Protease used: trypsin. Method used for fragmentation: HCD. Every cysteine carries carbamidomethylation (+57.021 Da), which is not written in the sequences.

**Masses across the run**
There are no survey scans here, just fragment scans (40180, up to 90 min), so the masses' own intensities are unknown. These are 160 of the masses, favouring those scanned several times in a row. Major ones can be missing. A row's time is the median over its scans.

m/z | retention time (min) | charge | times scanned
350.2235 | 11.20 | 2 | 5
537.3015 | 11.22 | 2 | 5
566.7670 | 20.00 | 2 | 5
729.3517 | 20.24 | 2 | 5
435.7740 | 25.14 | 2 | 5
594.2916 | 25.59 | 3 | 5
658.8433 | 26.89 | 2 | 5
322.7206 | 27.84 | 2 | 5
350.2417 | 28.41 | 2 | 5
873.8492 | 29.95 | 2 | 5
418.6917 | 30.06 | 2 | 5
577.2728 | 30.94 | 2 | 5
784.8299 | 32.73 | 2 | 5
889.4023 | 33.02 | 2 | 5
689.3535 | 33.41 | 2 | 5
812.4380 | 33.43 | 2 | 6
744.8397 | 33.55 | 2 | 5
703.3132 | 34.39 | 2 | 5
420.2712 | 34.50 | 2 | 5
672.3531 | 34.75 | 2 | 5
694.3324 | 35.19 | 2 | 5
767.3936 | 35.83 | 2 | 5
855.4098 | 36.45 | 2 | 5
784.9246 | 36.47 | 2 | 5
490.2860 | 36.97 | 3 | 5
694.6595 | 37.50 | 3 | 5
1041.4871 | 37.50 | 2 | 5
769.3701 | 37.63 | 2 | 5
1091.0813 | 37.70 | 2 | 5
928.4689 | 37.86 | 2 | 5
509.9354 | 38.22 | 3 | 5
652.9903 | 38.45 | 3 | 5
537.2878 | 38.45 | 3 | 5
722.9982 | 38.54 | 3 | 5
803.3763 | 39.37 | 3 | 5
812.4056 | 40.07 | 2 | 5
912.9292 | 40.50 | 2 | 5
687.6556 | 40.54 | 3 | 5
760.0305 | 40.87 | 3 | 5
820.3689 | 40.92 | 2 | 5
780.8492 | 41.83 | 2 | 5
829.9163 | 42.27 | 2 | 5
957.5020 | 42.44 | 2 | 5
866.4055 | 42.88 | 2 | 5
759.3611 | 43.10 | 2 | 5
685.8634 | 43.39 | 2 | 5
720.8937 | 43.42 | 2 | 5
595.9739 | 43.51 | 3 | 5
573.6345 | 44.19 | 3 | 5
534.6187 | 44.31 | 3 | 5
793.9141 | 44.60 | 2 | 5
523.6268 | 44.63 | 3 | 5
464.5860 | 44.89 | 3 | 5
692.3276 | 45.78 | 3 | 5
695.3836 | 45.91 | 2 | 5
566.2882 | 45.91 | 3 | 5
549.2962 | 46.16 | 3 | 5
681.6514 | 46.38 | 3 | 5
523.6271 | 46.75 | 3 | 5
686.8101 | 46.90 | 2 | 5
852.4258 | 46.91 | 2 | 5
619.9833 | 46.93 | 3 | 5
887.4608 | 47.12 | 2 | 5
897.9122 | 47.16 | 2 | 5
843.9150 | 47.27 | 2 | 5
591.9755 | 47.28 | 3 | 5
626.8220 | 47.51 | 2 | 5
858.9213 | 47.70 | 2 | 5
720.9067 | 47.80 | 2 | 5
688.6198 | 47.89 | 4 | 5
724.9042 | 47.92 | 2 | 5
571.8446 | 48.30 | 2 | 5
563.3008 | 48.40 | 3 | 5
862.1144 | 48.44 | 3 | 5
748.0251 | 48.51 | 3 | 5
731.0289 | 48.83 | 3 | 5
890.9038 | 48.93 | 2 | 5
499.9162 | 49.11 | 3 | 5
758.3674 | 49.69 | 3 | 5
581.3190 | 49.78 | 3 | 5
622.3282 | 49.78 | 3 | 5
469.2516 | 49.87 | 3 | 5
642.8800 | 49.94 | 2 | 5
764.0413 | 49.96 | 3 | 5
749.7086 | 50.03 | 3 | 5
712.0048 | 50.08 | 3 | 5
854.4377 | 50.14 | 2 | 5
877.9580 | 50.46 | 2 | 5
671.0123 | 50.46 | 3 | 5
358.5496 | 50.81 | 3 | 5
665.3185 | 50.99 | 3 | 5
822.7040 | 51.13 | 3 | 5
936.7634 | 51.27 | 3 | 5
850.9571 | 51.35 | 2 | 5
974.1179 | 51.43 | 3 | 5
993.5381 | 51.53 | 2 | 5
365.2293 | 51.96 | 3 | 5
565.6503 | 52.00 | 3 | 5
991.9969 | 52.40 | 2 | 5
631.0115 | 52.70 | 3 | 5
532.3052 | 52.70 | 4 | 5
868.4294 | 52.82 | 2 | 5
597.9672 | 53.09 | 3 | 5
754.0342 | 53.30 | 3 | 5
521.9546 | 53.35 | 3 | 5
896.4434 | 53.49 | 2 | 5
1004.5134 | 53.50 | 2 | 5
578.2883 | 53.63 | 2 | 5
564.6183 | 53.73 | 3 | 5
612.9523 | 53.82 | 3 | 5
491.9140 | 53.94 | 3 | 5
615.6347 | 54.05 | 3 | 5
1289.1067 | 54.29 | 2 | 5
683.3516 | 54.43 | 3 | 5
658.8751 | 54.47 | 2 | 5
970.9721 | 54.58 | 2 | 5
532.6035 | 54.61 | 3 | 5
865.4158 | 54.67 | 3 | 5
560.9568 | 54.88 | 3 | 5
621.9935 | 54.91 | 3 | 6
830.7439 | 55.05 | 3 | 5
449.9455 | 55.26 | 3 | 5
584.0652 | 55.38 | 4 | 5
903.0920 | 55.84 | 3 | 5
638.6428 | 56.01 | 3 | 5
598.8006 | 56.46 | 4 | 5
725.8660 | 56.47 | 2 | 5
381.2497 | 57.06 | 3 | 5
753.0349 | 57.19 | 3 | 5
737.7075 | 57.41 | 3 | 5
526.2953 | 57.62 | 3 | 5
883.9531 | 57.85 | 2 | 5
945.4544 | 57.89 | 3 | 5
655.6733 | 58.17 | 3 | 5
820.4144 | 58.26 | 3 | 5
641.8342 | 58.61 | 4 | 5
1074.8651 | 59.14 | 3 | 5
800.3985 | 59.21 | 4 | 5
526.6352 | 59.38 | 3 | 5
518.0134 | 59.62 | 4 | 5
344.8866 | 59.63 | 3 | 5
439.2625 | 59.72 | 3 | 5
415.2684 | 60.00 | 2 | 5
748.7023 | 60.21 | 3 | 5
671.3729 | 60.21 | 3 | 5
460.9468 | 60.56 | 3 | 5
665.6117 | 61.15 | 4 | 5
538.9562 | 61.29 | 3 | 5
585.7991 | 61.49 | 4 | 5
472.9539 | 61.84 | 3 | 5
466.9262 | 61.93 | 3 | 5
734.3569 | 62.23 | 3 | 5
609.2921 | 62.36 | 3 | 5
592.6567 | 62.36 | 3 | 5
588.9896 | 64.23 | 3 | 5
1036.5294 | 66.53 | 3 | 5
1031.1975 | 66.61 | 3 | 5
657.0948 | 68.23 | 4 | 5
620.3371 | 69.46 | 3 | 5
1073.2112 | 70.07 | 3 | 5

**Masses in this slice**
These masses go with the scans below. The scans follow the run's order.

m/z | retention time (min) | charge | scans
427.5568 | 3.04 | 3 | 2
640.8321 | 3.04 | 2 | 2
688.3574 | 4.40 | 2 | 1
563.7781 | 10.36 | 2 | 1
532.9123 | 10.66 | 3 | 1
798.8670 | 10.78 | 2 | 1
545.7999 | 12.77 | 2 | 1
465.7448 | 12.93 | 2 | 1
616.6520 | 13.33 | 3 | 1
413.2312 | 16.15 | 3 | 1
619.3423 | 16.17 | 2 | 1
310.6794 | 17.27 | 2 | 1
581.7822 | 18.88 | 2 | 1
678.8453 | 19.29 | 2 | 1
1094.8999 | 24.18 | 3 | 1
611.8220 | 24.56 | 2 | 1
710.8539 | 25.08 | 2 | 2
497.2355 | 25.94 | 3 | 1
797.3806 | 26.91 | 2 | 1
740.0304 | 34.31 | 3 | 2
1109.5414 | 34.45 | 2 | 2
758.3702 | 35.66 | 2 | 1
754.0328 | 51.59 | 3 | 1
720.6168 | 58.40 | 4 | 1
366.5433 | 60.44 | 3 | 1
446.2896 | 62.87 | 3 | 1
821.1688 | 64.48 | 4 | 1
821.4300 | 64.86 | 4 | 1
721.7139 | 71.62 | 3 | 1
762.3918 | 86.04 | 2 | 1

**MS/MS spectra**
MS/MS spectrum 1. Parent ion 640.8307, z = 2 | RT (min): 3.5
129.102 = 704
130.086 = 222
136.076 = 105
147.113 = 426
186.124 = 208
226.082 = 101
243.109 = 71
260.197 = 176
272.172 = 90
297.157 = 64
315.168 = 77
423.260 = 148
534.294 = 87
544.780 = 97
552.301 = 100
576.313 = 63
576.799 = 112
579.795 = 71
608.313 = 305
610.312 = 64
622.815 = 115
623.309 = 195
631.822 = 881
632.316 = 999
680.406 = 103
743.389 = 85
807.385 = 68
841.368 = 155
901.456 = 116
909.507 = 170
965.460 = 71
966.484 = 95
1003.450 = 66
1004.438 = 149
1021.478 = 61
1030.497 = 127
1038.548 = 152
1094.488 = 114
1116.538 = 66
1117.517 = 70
Best match: QNETQKEYIK (almost certain)
Annotation: 147.113 [y1 +K], 260.197 [y2 +I], 423.260 [y3 +Y], 552.301 [y4 +E], 909.507 [y7 +TQK], 1038.548 [y8 +E], 576.799 [y9 2+ +N], 243.109 [b2 +QN], 129.102 [y1-H2O], 130.086 [y1-NH3], 534.294 [y4-H2O], 226.082 [b2-NH3], 841.368 [b7-NH3], 1003.450 [b8-H2O], 1004.438 [b8-NH3], 1116.538 [b9-H2O], 1117.517 [b9-NH3], 631.822 [precursor-H2O 2+], 632.316 [precursor-NH3 2+], 136.076 [immonium Y]

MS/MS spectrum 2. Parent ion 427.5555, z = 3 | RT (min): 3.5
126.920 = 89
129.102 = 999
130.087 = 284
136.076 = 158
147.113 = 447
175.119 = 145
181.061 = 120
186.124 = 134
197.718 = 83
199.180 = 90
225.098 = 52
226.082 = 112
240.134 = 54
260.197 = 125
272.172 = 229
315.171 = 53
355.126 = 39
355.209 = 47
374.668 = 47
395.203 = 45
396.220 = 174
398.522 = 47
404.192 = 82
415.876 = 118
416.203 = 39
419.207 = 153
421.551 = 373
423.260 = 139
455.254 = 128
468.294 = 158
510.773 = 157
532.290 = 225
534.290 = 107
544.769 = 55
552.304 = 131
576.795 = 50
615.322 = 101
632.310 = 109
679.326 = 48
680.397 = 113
Same neutral mass as scan 1, at another charge and at about the same time. Recurring here: scan 1's y1, y2, y3, y4 and y9 2+.
Best match: QNETQKEYIK (almost certain)
Annotation: 147.113 [y1 +K], 260.197 [y2 +I], 423.260 [y3 +Y], 552.304 [y4 +E], 680.397 [y5 +K], 455.254 [y7 2+ +TQ], 576.795 [y9 2+ +NE], 129.102 [y1-H2O], 130.087 [y1-NH3], 534.290 [y4-H2O], 396.220 [y6-NH3 2+], 510.773 [y8-H2O 2+], 225.098 [b2-H2O], 226.082 [b2-NH3], 355.126 [b3-NH3], 421.551 [precursor-H2O 3+], 136.076 [immonium Y]

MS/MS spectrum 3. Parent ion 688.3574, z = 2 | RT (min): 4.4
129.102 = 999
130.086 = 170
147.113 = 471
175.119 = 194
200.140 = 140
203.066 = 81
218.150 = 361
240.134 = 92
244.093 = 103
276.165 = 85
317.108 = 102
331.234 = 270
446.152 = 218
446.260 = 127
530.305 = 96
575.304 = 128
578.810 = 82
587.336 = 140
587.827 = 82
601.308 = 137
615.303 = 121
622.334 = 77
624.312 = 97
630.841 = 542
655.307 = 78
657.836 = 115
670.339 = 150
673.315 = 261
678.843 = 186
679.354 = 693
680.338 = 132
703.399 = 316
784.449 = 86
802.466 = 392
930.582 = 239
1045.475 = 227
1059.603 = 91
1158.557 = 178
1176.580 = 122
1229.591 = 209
Best match: DSNEKVKEDLAK (almost certain)
Annotation: 147.113 [y1 +K], 218.150 [y2 +A], 331.234 [y3 +L], 446.260 [y4 +D], 575.304 [y5 +E], 703.399 [y6 +K], 802.466 [y7 +V], 1059.603 [y9 +EK], 530.305 [y9 2+], 630.841 [y11 2+ +SN], 203.066 [b2 +DS], 317.108 [b3 +N], 446.152 [b4 +E], 673.315 [b6 +KV], 1045.475 [b9 +KED], 1158.557 [b10 +L], 1229.591 [b11 +A], 615.303 [b11 2+], 129.102 [y1-H2O], 130.086 [y1-NH3], 200.140 [y2-H2O], 784.449 [y7-H2O], 578.810 [y10-NH3 2+], 622.334 [y11-NH3 2+], 655.307 [b6-H2O], 679.354 [precursor-H2O 2+], 244.093 [NE internal]

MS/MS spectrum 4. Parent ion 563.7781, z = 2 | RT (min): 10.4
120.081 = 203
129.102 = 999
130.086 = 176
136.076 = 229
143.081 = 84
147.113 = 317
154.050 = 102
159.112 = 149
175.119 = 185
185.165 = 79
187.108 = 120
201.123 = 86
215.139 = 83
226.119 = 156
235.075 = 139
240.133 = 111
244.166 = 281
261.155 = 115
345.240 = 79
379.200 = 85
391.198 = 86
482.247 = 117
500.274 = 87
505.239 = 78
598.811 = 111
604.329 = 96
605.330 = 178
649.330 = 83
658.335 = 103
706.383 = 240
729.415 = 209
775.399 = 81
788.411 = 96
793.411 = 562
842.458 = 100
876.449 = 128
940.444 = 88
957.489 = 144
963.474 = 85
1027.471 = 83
Best match: VSM[+15.9949]STTLM[+15.9949]PK (almost certain)
Annotation: 147.113 [y1 +K], 244.166 [y2 +P], 391.198 [y3 +M[+15.9949]], 605.330 [y5 +TL], 706.383 [y6 +T], 793.411 [y7 +S], 940.444 [y8 +M[+15.9949]], 1027.471 [y9 +S], 187.108 [b2 +VS], 129.102 [y1-H2O], 130.086 [y1-NH3], 729.415 [y7-CH4SO], 775.399 [y7-H2O], 876.449 [y8-CH4SO], 963.474 [y9-CH4SO], 505.239 [y9-H2O 2+], 159.112 [a2]

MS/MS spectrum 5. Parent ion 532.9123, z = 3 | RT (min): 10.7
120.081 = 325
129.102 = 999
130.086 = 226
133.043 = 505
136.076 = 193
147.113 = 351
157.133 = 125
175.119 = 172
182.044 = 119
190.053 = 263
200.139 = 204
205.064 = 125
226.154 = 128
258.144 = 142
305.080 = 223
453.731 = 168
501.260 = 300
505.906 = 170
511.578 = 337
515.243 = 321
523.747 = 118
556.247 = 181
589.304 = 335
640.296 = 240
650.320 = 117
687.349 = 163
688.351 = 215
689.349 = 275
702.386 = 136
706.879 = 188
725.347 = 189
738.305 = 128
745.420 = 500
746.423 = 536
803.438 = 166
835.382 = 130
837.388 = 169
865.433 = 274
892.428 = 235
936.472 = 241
Best match: M[+15.9949]GLSYHNQNNFQK (almost certain)
Annotation: 147.113 [y1 +K], 650.320 [y5], 892.428 [y7 +NQ], 515.243 [y8 2+ +H], 640.296 [y10 2+ +SY], 725.347 [y12 2+ +GL], 205.064 [b2 +M[+15.9949]G], 129.102 [y1-H2O], 130.086 [y1-NH3], 258.144 [y2-NH3], 511.578 [precursor-CH4SO 3+], 120.081 [immonium F], 136.076 [immonium Y]

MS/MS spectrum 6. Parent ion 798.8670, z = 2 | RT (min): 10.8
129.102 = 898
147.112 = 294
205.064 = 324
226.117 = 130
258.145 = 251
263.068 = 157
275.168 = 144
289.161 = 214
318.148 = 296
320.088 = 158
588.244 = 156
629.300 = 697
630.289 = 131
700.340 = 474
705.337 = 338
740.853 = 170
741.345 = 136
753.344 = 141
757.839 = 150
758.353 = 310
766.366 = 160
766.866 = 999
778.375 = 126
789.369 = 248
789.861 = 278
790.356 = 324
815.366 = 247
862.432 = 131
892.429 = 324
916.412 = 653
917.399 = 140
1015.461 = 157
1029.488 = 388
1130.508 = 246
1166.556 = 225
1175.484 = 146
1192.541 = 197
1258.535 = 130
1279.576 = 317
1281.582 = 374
The same neutral mass as scan 5, at another charge and at about the same time. The peaks in common include that scan's b2, y1 and y7.
Best match: M[+15.9949]GLSYHNQNNFQK (almost certain)
Annotation: 147.112 [y1 +K], 275.168 [y2 +Q], 778.375 [y6], 892.429 [y7 +N], 1029.488 [y8 +H], 1192.541 [y9 +Y], 1279.576 [y10 +S], 205.064 [b2 +M[+15.9949]G], 318.148 [b3 +L], 1175.484 [b10], 588.244 [b10 2+], 129.102 [y1-H2O], 258.145 [y2-NH3], 766.866 [precursor-CH4SO 2+], 789.861 [precursor-H2O 2+], 790.356 [precursor-NH3 2+]

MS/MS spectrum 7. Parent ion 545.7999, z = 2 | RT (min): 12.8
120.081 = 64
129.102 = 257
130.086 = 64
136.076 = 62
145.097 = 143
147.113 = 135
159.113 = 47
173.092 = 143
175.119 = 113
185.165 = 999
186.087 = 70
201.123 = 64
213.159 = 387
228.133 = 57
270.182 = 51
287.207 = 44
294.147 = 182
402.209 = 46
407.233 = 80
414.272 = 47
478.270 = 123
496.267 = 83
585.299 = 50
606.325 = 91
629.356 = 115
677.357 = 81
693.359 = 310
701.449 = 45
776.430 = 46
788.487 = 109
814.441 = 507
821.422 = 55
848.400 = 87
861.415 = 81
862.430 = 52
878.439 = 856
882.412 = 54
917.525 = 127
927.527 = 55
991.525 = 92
Best match: VLGQSQAIM[+15.9949]K (almost certain)
Annotation: 147.113 [y1 +K], 294.147 [y2 +M[+15.9949]], 407.233 [y3 +I], 478.270 [y4 +A], 606.325 [y5 +Q], 693.359 [y6 +S], 821.422 [y7 +Q], 878.439 [y8 +G], 991.525 [y9 +L], 496.267 [y9 2+], 213.159 [b2 +VL], 270.182 [b3 +G], 129.102 [y1-H2O], 130.086 [y1-NH3], 414.272 [y4-CH4SO], 402.209 [y7-H2O 2+], 814.441 [y8-CH4SO], 861.415 [y8-NH3], 927.527 [y9-CH4SO], 185.165 [a2], 186.087 [GQ internal]

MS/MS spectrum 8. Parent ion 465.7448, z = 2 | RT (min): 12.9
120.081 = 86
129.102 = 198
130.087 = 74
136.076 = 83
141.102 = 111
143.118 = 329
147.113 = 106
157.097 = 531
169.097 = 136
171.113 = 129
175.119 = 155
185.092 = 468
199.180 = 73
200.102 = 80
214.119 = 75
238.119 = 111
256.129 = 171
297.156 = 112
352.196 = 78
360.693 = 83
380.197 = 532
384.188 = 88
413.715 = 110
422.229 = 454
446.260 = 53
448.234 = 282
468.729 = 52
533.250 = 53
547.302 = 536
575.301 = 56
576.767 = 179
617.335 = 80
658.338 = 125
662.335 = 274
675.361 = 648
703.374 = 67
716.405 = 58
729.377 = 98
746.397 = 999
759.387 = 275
Best match: SPAQVCIR (highly likely) / SPAQVCLR (less likely)
Annotation under the best match: 175.119 [y1 +R], 448.234 [y3 +CI], 547.302 [y4 +V], 675.361 [y5 +Q], 746.397 [y6 +A], 422.229 [y7 2+ +P], 185.092 [b2 +SP], 256.129 [b3 +A], 384.188 [b4 +Q], 658.338 [y5-NH3], 729.377 [y6-NH3], 413.715 [y7-NH3 2+], 238.119 [b3-H2O], 157.097 [a2], 141.102 [PA-CO internal], 169.097 [PA internal], 200.102 [AQ internal], 297.156 [PAQ internal]

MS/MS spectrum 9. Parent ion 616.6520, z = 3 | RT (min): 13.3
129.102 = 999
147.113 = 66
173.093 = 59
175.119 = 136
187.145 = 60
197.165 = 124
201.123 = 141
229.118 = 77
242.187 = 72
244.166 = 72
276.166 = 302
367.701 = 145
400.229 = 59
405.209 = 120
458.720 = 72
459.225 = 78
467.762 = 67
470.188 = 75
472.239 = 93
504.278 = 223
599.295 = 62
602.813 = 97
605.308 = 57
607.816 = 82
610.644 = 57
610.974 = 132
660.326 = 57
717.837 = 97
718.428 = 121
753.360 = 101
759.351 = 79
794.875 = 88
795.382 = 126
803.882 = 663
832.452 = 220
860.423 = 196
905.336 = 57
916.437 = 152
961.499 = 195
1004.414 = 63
Best match: KITADDDKENTLVETR (almost certain)
Annotation: 175.119 [y1 +R], 276.166 [y2 +T], 405.209 [y3 +E], 504.278 [y4 +V], 832.452 [y7 +NTL], 961.499 [y8 +E], 602.813 [y10 2+ +DK], 660.326 [y11 2+ +D], 717.837 [y12 2+ +D], 753.360 [y13 2+ +A], 803.882 [y14 2+ +T], 860.423 [y15 2+ +I], 242.187 [b2 +KI], 759.351 [b7], 794.875 [y14-H2O 2+], 610.644 [precursor-H2O 3+], 610.974 [precursor-NH3 3+], 173.093 [TA internal], 201.123 [VE-CO internal], 229.118 [VE internal], 795.382 [y14-H2O 2+ 13C]

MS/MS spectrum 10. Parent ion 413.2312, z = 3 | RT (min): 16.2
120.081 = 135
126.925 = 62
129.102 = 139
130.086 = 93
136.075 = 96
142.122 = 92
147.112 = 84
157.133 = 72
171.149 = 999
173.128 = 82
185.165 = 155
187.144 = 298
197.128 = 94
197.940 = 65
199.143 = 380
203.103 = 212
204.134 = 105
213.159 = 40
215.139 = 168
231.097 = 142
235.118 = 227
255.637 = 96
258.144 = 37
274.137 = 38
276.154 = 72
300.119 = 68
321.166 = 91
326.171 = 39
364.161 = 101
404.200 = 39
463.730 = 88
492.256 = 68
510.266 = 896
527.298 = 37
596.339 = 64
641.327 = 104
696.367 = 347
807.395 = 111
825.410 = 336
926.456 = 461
Best match: VVITESVPHEK (almost certain)
Annotation: 147.112 [y1 +K], 276.154 [y2 +E], 510.266 [y4 +PH], 255.637 [y4 2+], 696.367 [y6 +SV], 825.410 [y7 +E], 926.456 [y8 +T], 463.730 [y8 2+], 199.143 [b2 +VV], 129.102 [y1-H2O], 130.086 [y1-NH3], 258.144 [y2-H2O], 492.256 [y4-H2O], 807.395 [y7-H2O], 404.200 [y7-H2O 2+], 171.149 [a2], 185.165 [VI-CO internal], 187.144 [IT-CO internal], 197.128 [VP internal], 203.103 [TE-CO internal], 213.159 [VI internal], 215.139 [IT internal], 231.097 [TE internal], 235.118 [PH internal], 364.161 [PHE internal]

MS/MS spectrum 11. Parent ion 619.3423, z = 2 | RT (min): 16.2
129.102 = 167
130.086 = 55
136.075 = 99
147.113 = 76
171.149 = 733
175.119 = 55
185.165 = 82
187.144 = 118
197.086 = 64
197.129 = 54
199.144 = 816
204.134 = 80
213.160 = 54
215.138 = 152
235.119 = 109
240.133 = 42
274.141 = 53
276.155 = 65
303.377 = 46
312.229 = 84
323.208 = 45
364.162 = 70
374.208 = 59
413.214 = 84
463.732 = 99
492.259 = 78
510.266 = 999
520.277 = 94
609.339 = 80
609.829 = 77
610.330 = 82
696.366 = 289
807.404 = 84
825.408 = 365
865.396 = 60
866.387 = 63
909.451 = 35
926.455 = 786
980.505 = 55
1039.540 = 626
The same neutral mass as scan 10, at another charge and at about the same time. Shared peaks include scan 10's b2, y1, y2, y4, y6, y7, y8 and y8 2+.
Best match: VVITESVPHEK (almost certain)
Annotation: 147.113 [y1 +K], 276.155 [y2 +E], 413.214 [y3 +H], 510.266 [y4 +P], 609.339 [y5 +V], 696.366 [y6 +S], 825.408 [y7 +E], 926.455 [y8 +T], 463.732 [y8 2+], 1039.540 [y9 +I], 520.277 [y9 2+], 199.144 [b2 +VV], 312.229 [b3 +I], 129.102 [y1-H2O], 130.086 [y1-NH3], 492.259 [y4-H2O], 807.404 [y7-H2O], 171.149 [a2], 185.165 [VI-CO internal], 187.144 [IT-CO internal], 197.129 [VP internal], 213.160 [VI internal], 215.138 [IT internal], 235.119 [PH internal], 364.162 [PHE internal]

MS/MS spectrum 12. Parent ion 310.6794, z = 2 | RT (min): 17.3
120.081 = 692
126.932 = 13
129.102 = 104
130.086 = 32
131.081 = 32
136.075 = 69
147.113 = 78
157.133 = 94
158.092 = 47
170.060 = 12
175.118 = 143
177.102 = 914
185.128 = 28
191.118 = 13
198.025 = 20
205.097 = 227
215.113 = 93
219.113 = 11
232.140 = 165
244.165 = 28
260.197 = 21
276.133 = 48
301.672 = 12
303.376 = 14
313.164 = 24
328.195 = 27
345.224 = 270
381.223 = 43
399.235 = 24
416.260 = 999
Best match: unknown

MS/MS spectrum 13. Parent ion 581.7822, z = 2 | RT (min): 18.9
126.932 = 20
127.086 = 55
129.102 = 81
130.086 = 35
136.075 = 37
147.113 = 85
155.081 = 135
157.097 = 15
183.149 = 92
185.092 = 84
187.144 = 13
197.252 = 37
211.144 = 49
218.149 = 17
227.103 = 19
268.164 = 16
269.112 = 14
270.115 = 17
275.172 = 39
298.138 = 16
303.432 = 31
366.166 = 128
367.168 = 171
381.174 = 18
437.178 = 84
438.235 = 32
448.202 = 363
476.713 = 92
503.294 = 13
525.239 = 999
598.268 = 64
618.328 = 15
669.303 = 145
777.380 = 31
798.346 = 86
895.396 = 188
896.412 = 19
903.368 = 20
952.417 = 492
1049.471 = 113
Best match: IPGPEACYGAK (almost certain)
Annotation: 147.113 [y1 +K], 218.149 [y2 +A], 275.172 [y3 +G], 438.235 [y4 +Y], 598.268 [y5 +C], 669.303 [y6 +A], 798.346 [y7 +E], 895.396 [y8 +P], 448.202 [y8 2+], 952.417 [y9 +G], 476.713 [y9 2+], 1049.471 [y10 +P], 525.239 [y10 2+], 211.144 [b2 +IP], 268.164 [b3 +G], 129.102 [y1-H2O], 130.086 [y1-NH3], 183.149 [a2], 127.086 [PG-CO internal], 155.081 [PG internal], 227.103 [PE internal], 298.138 [PEA internal], 381.174 [PGPE internal], 136.075 [immonium Y]

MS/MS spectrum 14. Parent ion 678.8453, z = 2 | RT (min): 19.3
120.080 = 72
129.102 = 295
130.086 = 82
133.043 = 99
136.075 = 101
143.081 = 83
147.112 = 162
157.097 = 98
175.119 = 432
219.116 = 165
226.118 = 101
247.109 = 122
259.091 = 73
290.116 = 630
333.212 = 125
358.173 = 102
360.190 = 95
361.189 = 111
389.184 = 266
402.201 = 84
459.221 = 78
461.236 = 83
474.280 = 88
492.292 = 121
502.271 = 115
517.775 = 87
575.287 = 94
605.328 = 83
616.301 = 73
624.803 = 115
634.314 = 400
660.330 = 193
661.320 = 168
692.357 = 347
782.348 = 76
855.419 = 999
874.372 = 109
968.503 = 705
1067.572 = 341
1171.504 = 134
Best match: AAM[+15.9949]VLYSNSASVK (almost certain)
Annotation: 147.112 [y1 +K], 333.212 [y3 +SV], 605.328 [y6 +NSA], 692.357 [y7 +S], 855.419 [y8 +Y], 968.503 [y9 +L], 1067.572 [y10 +V], 143.081 [b2 +AA], 290.116 [b3 +M[+15.9949]], 389.184 [b4 +V], 502.271 [b5 +L], 129.102 [y1-H2O], 130.086 [y1-NH3], 634.314 [y12-H2O 2+], 226.118 [b3-CH4SO], 361.189 [a4], 219.116 [M[+15.9949]V-CO internal], 247.109 [M[+15.9949]V internal], 136.075 [immonium Y]

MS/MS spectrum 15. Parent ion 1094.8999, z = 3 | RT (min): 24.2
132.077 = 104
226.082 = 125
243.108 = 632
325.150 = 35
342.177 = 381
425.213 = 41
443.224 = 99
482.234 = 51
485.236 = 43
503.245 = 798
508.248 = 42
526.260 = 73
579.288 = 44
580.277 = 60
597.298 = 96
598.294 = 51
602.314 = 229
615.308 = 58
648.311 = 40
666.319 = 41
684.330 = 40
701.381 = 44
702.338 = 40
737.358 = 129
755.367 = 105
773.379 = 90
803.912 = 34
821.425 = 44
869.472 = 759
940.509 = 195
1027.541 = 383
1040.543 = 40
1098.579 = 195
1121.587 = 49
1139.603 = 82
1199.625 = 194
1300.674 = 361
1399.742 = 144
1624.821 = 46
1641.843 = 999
Best match: AYQGFLEFKDVVEKNQVSTASAPAVVPSGDK as its M+1 isotope (highly likely)
Annotation: 503.245 [y5], 602.314 [y6 +V], 701.381 [y7 +V], 869.472 [y9 +PA], 940.509 [y10 +A], 1027.541 [y11 +S], 1098.579 [y12 +A], 1199.625 [y13 +T], 485.236 [y5-H2O], 755.367 [b13-NH3 2+], 243.108 [NQ internal], 342.177 [NQV internal]

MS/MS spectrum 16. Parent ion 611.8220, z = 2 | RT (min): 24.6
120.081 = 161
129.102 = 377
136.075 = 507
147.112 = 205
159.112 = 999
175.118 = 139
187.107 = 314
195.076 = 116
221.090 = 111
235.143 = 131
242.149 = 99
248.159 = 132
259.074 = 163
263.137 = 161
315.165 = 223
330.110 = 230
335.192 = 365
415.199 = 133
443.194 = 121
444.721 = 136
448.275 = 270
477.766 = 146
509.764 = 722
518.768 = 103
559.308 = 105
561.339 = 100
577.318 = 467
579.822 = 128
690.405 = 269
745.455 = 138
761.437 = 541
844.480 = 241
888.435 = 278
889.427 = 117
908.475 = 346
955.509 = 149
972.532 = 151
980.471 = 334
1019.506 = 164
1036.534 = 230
Best match: SVQM[+15.9949]AIEISTK (almost certain)
Annotation: 147.112 [y1 +K], 248.159 [y2 +T], 335.192 [y3 +S], 448.275 [y4 +I], 577.318 [y5 +E], 690.405 [y6 +I], 761.437 [y7 +A], 908.475 [y8 +M[+15.9949]], 1036.534 [y9 +Q], 518.768 [y9 2+], 187.107 [b2 +SV], 315.165 [b3 +Q], 129.102 [y1-H2O], 559.308 [y5-H2O], 844.480 [y8-CH4SO], 972.532 [y9-CH4SO], 1019.506 [y9-NH3], 509.764 [y9-H2O 2+], 159.112 [a2], 579.822 [precursor-CH4SO 2+]

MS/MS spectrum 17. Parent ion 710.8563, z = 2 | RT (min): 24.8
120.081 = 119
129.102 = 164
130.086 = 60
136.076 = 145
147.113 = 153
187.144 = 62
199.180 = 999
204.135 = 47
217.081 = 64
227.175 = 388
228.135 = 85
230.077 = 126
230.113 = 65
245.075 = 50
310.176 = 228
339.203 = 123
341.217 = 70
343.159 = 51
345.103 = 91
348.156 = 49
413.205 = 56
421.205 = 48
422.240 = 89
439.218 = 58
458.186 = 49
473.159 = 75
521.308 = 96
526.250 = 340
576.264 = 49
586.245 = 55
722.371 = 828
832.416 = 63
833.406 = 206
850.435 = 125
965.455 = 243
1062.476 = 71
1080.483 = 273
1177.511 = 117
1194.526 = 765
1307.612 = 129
Best match: ILNDDQPVSEYK (highly likely)
Annotation: 147.113 [y1 +K], 310.176 [y2 +Y], 439.218 [y3 +E], 526.250 [y4 +S], 722.371 [y6 +PV], 850.435 [y7 +Q], 965.455 [y8 +D], 1080.483 [y9 +D], 1194.526 [y10 +N], 1307.612 [y11 +L], 227.175 [b2 +IL], 341.217 [b3 +N], 129.102 [y1-H2O], 130.086 [y1-NH3], 421.205 [y3-H2O], 832.416 [y7-H2O], 833.406 [y7-NH3], 1062.476 [y9-H2O], 199.180 [a2], 217.081 [SE internal], 228.135 [LN internal], 230.077 [ND internal], 343.159 [LND internal], 345.103 [NDD internal], 413.205 [PVSE internal], 458.186 [LNDD internal], 473.159 [NDDQ internal], 576.264 [PVSEY internal], 136.076 [immonium Y]

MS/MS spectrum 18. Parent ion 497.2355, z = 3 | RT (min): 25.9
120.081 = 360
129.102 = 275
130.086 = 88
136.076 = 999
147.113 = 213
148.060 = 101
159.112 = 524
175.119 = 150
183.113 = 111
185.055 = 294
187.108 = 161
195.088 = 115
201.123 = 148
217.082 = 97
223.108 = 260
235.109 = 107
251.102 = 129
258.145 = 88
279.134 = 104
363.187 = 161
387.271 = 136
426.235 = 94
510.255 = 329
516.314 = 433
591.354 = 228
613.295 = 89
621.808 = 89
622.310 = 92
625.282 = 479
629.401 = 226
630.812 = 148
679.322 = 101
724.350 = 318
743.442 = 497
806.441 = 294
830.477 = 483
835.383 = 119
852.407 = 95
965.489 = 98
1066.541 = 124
Best match: NN[+0.9840]GHTLQVDFSEK (highly likely) / N[+0.9840]NGHTLQVDFSEK (less likely)
Annotation under the best match: 147.113 [y1 +K], 363.187 [y3 +SE], 510.255 [y4 +F], 625.282 [y5 +D], 724.350 [y6 +V], 852.407 [y7 +Q], 965.489 [y8 +L], 1066.541 [y9 +T], 630.812 [y11 2+ +GH], 129.102 [y1-H2O], 130.086 [y1-NH3], 258.145 [y2-H2O], 835.383 [y7-NH3], 621.808 [y11-H2O 2+], 679.322 [y12-H2O 2+], 120.081 [immonium F], 622.310 [y11-H2O 2+ 13C]

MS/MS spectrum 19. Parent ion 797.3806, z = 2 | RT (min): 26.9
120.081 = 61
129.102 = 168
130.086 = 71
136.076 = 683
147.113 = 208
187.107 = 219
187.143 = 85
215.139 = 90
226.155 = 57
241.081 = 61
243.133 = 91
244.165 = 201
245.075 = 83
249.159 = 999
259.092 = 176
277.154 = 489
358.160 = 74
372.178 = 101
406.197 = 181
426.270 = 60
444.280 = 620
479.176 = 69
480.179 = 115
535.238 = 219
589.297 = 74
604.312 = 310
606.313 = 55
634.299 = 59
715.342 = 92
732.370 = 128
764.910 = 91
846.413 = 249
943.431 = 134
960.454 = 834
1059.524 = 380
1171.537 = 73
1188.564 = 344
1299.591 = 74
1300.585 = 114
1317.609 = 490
Best match: YLEEVNNQCPSLK (almost certain)
Annotation: 147.113 [y1 +K], 444.280 [y4 +PSL], 604.312 [y5 +C], 732.370 [y6 +Q], 846.413 [y7 +N], 960.454 [y8 +N], 1059.524 [y9 +V], 1188.564 [y10 +E], 1317.609 [y11 +E], 277.154 [b2 +YL], 406.197 [b3 +E], 535.238 [b4 +E], 129.102 [y1-H2O], 130.086 [y1-NH3], 426.270 [y4-H2O], 715.342 [y6-NH3], 943.431 [y8-NH3], 1171.537 [y10-NH3], 1299.591 [y11-H2O], 1300.585 [y11-NH3], 249.159 [a2], 215.139 [LE-CO internal], 241.081 [EE-H2O internal], 243.133 [LE internal], 259.092 [EE internal], 358.160 [EEV internal], 372.178 [LEE internal], 136.076 [immonium Y]

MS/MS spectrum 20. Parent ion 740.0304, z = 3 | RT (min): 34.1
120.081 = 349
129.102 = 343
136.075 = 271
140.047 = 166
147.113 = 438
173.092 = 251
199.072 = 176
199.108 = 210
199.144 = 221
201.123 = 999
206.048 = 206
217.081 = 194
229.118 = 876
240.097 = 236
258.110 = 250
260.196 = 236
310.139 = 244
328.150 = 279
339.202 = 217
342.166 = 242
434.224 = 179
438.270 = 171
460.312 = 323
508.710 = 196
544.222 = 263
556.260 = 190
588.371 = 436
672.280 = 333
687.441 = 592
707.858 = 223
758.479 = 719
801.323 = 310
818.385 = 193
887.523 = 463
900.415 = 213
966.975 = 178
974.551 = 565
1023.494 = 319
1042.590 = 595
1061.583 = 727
Best match: VEPTESEQEQSSEAVQTVLK (almost certain)
Annotation: 147.113 [y1 +K], 260.196 [y2 +L], 460.312 [y4 +TV], 588.371 [y5 +Q], 687.441 [y6 +V], 758.479 [y7 +A], 887.523 [y8 +E], 974.551 [y9 +S], 1061.583 [y10 +S], 229.118 [b2 +VE], 556.260 [b5 +PTE], 129.102 [y1-H2O], 201.123 [a2], 199.072 [ES-H2O internal], 199.108 [PT internal], 217.081 [ES internal], 240.097 [EQ-H2O internal], 258.110 [EQ internal], 310.139 [EPT-H2O internal], 328.150 [EPT internal], 544.222 [PTESE internal], 672.280 [PTESEQ internal]

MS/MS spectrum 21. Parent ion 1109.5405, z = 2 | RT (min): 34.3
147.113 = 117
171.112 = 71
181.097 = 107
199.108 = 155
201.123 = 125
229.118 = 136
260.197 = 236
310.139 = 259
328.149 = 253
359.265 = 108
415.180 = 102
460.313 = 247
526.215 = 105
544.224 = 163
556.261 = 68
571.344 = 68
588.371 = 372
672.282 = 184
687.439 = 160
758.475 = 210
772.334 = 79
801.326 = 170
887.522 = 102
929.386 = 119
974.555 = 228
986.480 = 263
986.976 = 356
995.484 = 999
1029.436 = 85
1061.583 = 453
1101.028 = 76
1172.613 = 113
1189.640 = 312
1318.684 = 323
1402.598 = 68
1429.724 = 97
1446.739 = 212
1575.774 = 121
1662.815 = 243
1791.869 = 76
Same neutral mass as scan 20, in a different charge state and at about the same time. Recurring here: scan 20's y2, y4, y5, y6, y7, y8, y9 and y10.
Best match: VEPTESEQEQSSEAVQTVLK (almost certain)
Annotation: 147.113 [y1 +K], 260.197 [y2 +L], 359.265 [y3 +V], 460.313 [y4 +T], 588.371 [y5 +Q], 687.439 [y6 +V], 758.475 [y7 +A], 887.522 [y8 +E], 974.555 [y9 +S], 1061.583 [y10 +S], 1189.640 [y11 +Q], 1318.684 [y12 +E], 1446.739 [y13 +Q], 1575.774 [y14 +E], 1662.815 [y15 +S], 1791.869 [y16 +E], 995.484 [y18 2+ +PT], 229.118 [b2 +VE], 556.261 [b5 +PTE], 772.334 [b7 +SE], 1029.436 [b9 +QE], 571.344 [y5-NH3], 1172.613 [y11-NH3], 1429.724 [y13-NH3], 986.480 [y18-H2O 2+], 986.976 [y18-NH3 2+], 201.123 [a2], 1101.028 [precursor-NH3 2+], 171.112 [AV internal], 181.097 [PT-H2O internal], 199.108 [PT internal], 310.139 [EPT-H2O internal], 328.149 [EPT internal], 415.180 [PTES internal], 544.224 [PTESE internal], 672.282 [PTESEQ internal]

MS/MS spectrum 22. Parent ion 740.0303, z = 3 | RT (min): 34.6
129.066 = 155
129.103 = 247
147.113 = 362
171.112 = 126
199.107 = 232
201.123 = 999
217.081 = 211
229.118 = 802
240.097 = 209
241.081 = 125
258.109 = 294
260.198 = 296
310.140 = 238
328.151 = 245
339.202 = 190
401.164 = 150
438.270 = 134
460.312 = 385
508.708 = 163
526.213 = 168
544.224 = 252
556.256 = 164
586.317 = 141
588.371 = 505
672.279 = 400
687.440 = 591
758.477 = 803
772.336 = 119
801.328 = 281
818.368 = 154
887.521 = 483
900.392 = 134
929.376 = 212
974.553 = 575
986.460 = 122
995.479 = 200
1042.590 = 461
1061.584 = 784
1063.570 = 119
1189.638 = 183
The same precursor as scan 20 and at about the same time. Shared peaks include that scan's y2, y4, y5, y6, y7, y8, y9 and y10.
Best match: VEPTESEQEQSSEAVQTVLK (almost certain)
Annotation: 147.113 [y1 +K], 260.198 [y2 +L], 460.312 [y4 +TV], 588.371 [y5 +Q], 687.440 [y6 +V], 758.477 [y7 +A], 887.521 [y8 +E], 974.553 [y9 +S], 1061.584 [y10 +S], 1189.638 [y11 +Q], 995.479 [y18 2+], 229.118 [b2 +VE], 556.256 [b5 +PTE], 772.336 [b7 +SE], 900.392 [b8 +Q], 129.103 [y1-H2O], 586.317 [y11-H2O 2+], 201.123 [a2], 171.112 [AV internal], 199.107 [PT internal], 217.081 [ES internal], 240.097 [EQ-H2O internal], 258.109 [EQ internal], 310.140 [EPT-H2O internal], 328.151 [EPT internal], 544.224 [PTESE internal], 672.279 [PTESEQ internal]

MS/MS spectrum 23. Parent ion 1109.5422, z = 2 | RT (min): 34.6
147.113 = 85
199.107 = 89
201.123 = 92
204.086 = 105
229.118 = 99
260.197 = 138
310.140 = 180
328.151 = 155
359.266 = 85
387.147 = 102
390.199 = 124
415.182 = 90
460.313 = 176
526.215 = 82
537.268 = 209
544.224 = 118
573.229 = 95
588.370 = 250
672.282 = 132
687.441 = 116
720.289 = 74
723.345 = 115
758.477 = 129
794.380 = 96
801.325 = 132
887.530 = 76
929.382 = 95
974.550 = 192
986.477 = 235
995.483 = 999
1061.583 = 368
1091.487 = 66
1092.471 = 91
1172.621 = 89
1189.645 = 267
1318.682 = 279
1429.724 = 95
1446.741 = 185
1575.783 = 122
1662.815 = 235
Same neutral mass as scan 20, at another charge. Shared peaks include that scan's y1, y2, y4, y5, y6, y7, y9 and y10.
Best match: VEPTESEQEQSSEAVQTVLK (almost certain)
Annotation: 147.113 [y1 +K], 260.197 [y2 +L], 359.266 [y3 +V], 460.313 [y4 +T], 588.370 [y5 +Q], 687.441 [y6 +V], 758.477 [y7 +A], 974.550 [y9 +SE], 1061.583 [y10 +S], 1189.645 [y11 +Q], 1318.682 [y12 +E], 1446.741 [y13 +Q], 1575.783 [y14 +E], 1662.815 [y15 +S], 995.483 [y18 2+ +PTE], 229.118 [b2 +VE], 1172.621 [y11-NH3], 1429.724 [y13-NH3], 986.477 [y18-H2O 2+], 201.123 [a2], 199.107 [PT internal], 310.140 [EPT-H2O internal], 328.151 [EPT internal], 415.182 [PTES internal], 544.224 [PTESE internal], 672.282 [PTESEQ internal]

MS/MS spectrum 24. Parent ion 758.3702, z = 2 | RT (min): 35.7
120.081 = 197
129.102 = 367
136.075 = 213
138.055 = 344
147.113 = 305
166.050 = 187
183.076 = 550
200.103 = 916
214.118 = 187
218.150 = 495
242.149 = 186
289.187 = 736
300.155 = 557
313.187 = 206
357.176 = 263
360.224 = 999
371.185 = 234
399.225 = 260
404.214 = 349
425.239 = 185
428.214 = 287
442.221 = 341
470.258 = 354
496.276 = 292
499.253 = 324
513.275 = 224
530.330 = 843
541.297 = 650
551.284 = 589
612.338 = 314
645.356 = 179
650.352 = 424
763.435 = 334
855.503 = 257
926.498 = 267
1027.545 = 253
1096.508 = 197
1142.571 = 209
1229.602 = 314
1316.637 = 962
Best match: AQSSDTYIVFGEAK (almost certain)
Annotation: 147.113 [y1 +K], 218.150 [y2 +A], 404.214 [y4 +GE], 551.284 [y5 +F], 650.352 [y6 +V], 763.435 [y7 +I], 926.498 [y8 +Y], 1027.545 [y9 +T], 1142.571 [y10 +D], 1229.602 [y11 +S], 1316.637 [y12 +S], 200.103 [b2 +AQ], 129.102 [y1-H2O], 183.076 [b2-NH3], 120.081 [immonium F], 136.075 [immonium Y]

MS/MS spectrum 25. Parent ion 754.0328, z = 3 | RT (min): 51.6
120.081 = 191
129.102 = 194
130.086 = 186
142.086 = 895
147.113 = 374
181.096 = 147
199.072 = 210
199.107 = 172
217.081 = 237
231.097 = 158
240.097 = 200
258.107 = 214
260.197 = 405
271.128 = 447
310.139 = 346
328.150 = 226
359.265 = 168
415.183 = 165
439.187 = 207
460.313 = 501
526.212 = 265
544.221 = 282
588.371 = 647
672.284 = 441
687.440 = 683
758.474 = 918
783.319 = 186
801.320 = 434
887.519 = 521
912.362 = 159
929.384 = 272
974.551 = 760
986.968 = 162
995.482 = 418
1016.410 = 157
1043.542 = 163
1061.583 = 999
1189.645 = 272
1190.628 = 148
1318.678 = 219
Compared with scan 23, the neutral mass is about 42.01 Da heavier. The peaks in common include scan 23's y5, y6, y7, y9, y10, y11, y12 and y18 2+. Moved by the same mass: scan 23's b2 to 271.128.
Best match: [+42.0106]-VEPTESEQEQSSEAVQTVLK (almost certain)
Annotation: 147.113 [y1 +K], 260.197 [y2 +L], 359.265 [y3 +V], 460.313 [y4 +T], 588.371 [y5 +Q], 687.440 [y6 +V], 758.474 [y7 +A], 887.519 [y8 +E], 974.551 [y9 +S], 1061.583 [y10 +S], 1189.645 [y11 +Q], 1318.678 [y12 +E], 995.482 [y18 2+], 142.086 [b1 +[+42.0106]-V], 271.128 [b2 +E], 129.102 [y1-H2O], 130.086 [y1-NH3], 986.968 [y18-NH3 2+], 181.096 [PT-H2O internal], 199.072 [ES-H2O internal], 199.107 [PT internal], 217.081 [ES internal], 231.097 [TE internal], 240.097 [EQ-H2O internal], 258.107 [EQ internal], 310.139 [EPT-H2O internal], 328.150 [EPT internal], 415.183 [PTES internal], 544.221 [PTESE internal], 672.284 [PTESEQ internal]

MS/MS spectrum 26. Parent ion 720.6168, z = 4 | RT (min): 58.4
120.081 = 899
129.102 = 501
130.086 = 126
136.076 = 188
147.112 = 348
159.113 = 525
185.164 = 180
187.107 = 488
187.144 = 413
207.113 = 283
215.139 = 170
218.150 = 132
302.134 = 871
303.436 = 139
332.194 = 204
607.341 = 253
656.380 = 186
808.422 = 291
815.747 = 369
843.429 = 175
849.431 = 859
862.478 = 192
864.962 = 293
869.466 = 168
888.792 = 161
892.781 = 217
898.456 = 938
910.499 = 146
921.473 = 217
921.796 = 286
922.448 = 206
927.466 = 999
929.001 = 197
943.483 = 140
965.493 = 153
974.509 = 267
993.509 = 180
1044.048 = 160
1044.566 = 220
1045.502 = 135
Best match: VSFTNDETEKLTDRIQNAGTEVVNAK (highly likely)
Annotation: 147.112 [y1 +K], 218.150 [y2 +A], 332.194 [y3 +N], 808.422 [y15 2+], 864.962 [y16 2+ +L], 929.001 [y17 2+ +K], 1044.048 [y19 2+ +TE], 815.747 [y22 3+ +NDE], 849.431 [y23 3+ +T], 898.456 [y24 3+ +F], 927.466 [y25 3+ +S], 187.107 [b2 +VS], 129.102 [y1-H2O], 130.086 [y1-NH3], 159.113 [a2], 187.144 [LT-CO internal], 215.139 [LT internal], 120.081 [immonium F]

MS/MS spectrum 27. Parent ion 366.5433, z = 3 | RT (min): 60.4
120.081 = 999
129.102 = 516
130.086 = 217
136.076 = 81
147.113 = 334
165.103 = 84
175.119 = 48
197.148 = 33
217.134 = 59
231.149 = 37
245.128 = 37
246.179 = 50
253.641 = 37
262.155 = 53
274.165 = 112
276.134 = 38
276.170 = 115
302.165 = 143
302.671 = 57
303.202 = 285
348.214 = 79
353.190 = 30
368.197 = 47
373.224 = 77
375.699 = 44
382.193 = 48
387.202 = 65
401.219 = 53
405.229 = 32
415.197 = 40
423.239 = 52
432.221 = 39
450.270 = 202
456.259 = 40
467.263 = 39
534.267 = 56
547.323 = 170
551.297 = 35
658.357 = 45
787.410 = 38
Best match: FKFQPFGVK (almost certain)
Annotation: 147.113 [y1 +K], 246.179 [y2 +V], 303.202 [y3 +G], 450.270 [y4 +F], 547.323 [y5 +P], 274.165 [y5 2+], 276.170 [b2 +FK], 423.239 [b3 +F], 551.297 [b4 +Q], 129.102 [y1-H2O], 130.086 [y1-NH3], 658.357 [y6-NH3], 467.263 [y8-NH3 2+], 405.229 [b3-H2O], 534.267 [b4-NH3], 217.134 [PF-CO internal], 245.128 [PF internal], 276.134 [FQ internal], 401.219 [PFGV internal], 120.081 [immonium F]

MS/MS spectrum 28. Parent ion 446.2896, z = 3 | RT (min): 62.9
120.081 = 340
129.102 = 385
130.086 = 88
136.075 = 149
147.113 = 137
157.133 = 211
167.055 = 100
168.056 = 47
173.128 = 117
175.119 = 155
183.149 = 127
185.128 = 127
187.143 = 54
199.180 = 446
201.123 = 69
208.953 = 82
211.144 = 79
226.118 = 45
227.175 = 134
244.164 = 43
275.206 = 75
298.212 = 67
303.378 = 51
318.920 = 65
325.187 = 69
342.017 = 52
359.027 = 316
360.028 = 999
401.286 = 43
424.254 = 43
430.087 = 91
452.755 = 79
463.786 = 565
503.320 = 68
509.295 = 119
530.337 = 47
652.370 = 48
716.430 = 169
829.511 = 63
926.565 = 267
Best match: LIALPLNVVEKK (almost certain)
Annotation: 147.113 [y1 +K], 275.206 [y2 +K], 503.320 [y4 +VE], 716.430 [y6 +NV], 829.511 [y7 +L], 926.565 [y8 +P], 463.786 [y8 2+], 227.175 [b2 +LI], 298.212 [b3 +A], 129.102 [y1-H2O], 130.086 [y1-NH3], 199.180 [a2], 325.187 [PLN internal], 424.254 [PLNV internal], 652.370 [PLNVVE internal]

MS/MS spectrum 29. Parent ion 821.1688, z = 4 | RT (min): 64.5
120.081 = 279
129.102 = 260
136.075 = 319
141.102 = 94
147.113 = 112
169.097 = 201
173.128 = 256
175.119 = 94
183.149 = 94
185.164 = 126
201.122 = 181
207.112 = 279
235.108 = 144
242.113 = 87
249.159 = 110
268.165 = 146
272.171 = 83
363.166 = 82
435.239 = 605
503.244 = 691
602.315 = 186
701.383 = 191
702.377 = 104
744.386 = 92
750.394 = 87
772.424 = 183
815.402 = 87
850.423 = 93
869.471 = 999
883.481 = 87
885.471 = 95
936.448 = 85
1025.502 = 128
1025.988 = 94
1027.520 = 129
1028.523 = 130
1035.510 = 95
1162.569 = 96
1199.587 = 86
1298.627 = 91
Best match: AYQGFLEFKDVVEKNQVSTASAPAVVPSGDK (highly likely)
Annotation: 147.113 [y1 +K], 503.244 [y5], 602.315 [y6 +V], 701.383 [y7 +V], 772.424 [y8 +A], 869.471 [y9 +P], 435.239 [y9 2+], 235.108 [b2 +AY], 363.166 [b3 +Q], 1298.627 [b11], 129.102 [y1-H2O], 1162.569 [b21-H2O 2+], 207.112 [a2], 141.102 [AP-CO internal], 169.097 [AP internal], 242.113 [PSG internal], 268.165 [PAV internal], 120.081 [immonium F], 136.075 [immonium Y]

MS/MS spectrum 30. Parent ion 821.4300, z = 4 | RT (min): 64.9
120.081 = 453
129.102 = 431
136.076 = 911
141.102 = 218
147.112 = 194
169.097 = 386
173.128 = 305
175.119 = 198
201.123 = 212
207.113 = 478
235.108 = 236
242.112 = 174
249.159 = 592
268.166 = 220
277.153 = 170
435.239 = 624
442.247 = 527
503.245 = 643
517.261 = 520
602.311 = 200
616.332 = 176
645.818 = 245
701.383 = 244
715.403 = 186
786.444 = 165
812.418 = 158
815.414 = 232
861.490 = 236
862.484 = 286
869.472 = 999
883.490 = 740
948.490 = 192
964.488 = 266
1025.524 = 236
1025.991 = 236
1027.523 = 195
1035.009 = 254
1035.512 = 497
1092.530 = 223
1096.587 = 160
Best match: AYQGFLEFKDVVEKNQVSTASAPAVVPSGDK as its M+1 isotope (about even)
Annotation: 147.112 [y1 +K], 503.245 [y5], 602.311 [y6 +V], 701.383 [y7 +V], 869.472 [y9 +PA], 435.239 [y9 2+], 235.108 [b2 +AY], 129.102 [y1-H2O], 207.113 [a2], 242.112 [PSG internal], 268.166 [PAV internal], 120.081 [immonium F], 136.076 [immonium Y]

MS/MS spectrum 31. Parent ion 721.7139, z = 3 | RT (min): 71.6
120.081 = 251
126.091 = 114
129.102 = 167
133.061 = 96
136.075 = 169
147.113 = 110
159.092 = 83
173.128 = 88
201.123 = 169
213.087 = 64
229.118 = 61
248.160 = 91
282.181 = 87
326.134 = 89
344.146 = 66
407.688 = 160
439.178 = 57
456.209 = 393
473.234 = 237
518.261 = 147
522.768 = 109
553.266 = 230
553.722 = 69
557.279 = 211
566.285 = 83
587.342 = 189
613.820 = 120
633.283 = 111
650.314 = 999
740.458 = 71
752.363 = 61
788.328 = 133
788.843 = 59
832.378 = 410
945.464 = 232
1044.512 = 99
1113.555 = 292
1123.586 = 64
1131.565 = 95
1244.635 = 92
Best match: RSEDSVSAIVSIIGVPPPPEN (highly likely)
Annotation: 133.061 [y1 +N], 456.209 [y4 +PPE], 553.266 [y5 +P], 650.314 [y6 +P], 832.378 [b8], 945.464 [b9 +I], 473.234 [b9 2+], 522.768 [b10 2+ +V], 1131.565 [b11 +S], 566.285 [b11 2+], 1244.635 [b12 +I], 439.178 [y4-NH3], 633.283 [y6-NH3], 407.688 [b8-H2O 2+], 1113.555 [b11-H2O], 557.279 [b11-H2O 2+], 613.820 [b12-H2O 2+], 173.128 [SI-CO internal], 201.123 [SI internal], 518.261 [PPPPE internal]

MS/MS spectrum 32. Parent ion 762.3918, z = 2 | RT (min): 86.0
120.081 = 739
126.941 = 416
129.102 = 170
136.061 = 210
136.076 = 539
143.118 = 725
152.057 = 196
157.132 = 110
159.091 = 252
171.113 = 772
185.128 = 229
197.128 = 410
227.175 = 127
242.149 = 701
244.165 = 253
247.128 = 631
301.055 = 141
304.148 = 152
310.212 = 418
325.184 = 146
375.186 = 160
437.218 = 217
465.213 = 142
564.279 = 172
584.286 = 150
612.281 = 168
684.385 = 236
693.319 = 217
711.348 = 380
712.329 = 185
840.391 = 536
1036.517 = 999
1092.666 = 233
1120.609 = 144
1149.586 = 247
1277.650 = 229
Best match: FGPYFVEPVIAGLD (almost certain)
Annotation: 247.128 [y2 +LD], 304.148 [y3 +G], 375.186 [y4 +A], 684.385 [y7 +PVI], 465.213 [b4], 612.281 [b5 +F], 711.348 [b6 +V], 840.391 [b7 +E], 1036.517 [b9 +PV], 1149.586 [b10 +I], 1277.650 [b12 +AG], 437.218 [a4], 584.286 [a5], 143.118 [GL-CO internal], 157.132 [IA-CO internal], 171.113 [GL internal], 185.128 [IA internal], 197.128 [PV internal], 242.149 [IAG internal], 310.212 [PVI internal], 120.081 [immonium F], 136.076 [immonium Y]

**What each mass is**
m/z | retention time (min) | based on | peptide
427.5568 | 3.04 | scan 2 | QNETQKEYIK
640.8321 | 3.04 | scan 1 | QNETQKEYIK
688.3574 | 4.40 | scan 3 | DSNEKVKEDLAK
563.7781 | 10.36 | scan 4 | VSM[+15.9949]STTLM[+15.9949]PK
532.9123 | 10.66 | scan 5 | M[+15.9949]GLSYHNQNNFQK
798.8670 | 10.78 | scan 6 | M[+15.9949]GLSYHNQNNFQK
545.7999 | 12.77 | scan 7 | VLGQSQAIM[+15.9949]K
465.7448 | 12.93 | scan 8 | SPAQVCIR
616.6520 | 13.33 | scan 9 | KITADDDKENTLVETR
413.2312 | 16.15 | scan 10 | VVITESVPHEK
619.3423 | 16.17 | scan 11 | VVITESVPHEK
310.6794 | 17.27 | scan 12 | unassigned
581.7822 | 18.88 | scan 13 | IPGPEACYGAK
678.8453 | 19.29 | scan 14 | AAM[+15.9949]VLYSNSASVK
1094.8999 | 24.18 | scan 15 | AYQGFLEFKDVVEKNQVSTASAPAVVPSGDK as its M+1 isotope
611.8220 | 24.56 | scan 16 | SVQM[+15.9949]AIEISTK
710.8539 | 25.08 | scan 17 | ILNDDQPVSEYK
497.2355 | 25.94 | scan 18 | NN[+0.9840]GHTLQVDFSEK (site uncertain)
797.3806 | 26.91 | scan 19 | YLEEVNNQCPSLK
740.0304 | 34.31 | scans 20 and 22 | VEPTESEQEQSSEAVQTVLK
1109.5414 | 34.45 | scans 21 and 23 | VEPTESEQEQSSEAVQTVLK
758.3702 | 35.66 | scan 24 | AQSSDTYIVFGEAK
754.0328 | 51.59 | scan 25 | [+42.0106]-VEPTESEQEQSSEAVQTVLK
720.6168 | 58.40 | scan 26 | VSFTNDETEKLTDRIQNAGTEVVNAK
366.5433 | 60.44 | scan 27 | FKFQPFGVK
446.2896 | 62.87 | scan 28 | LIALPLNVVEKK
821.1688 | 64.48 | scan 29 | AYQGFLEFKDVVEKNQVSTASAPAVVPSGDK
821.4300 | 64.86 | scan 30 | AYQGFLEFKDVVEKNQVSTASAPAVVPSGDK as its M+1 isotope (uncertain)
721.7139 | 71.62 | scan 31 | RSEDSVSAIVSIIGVPPPPEN
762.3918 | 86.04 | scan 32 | FGPYFVEPVIAGLD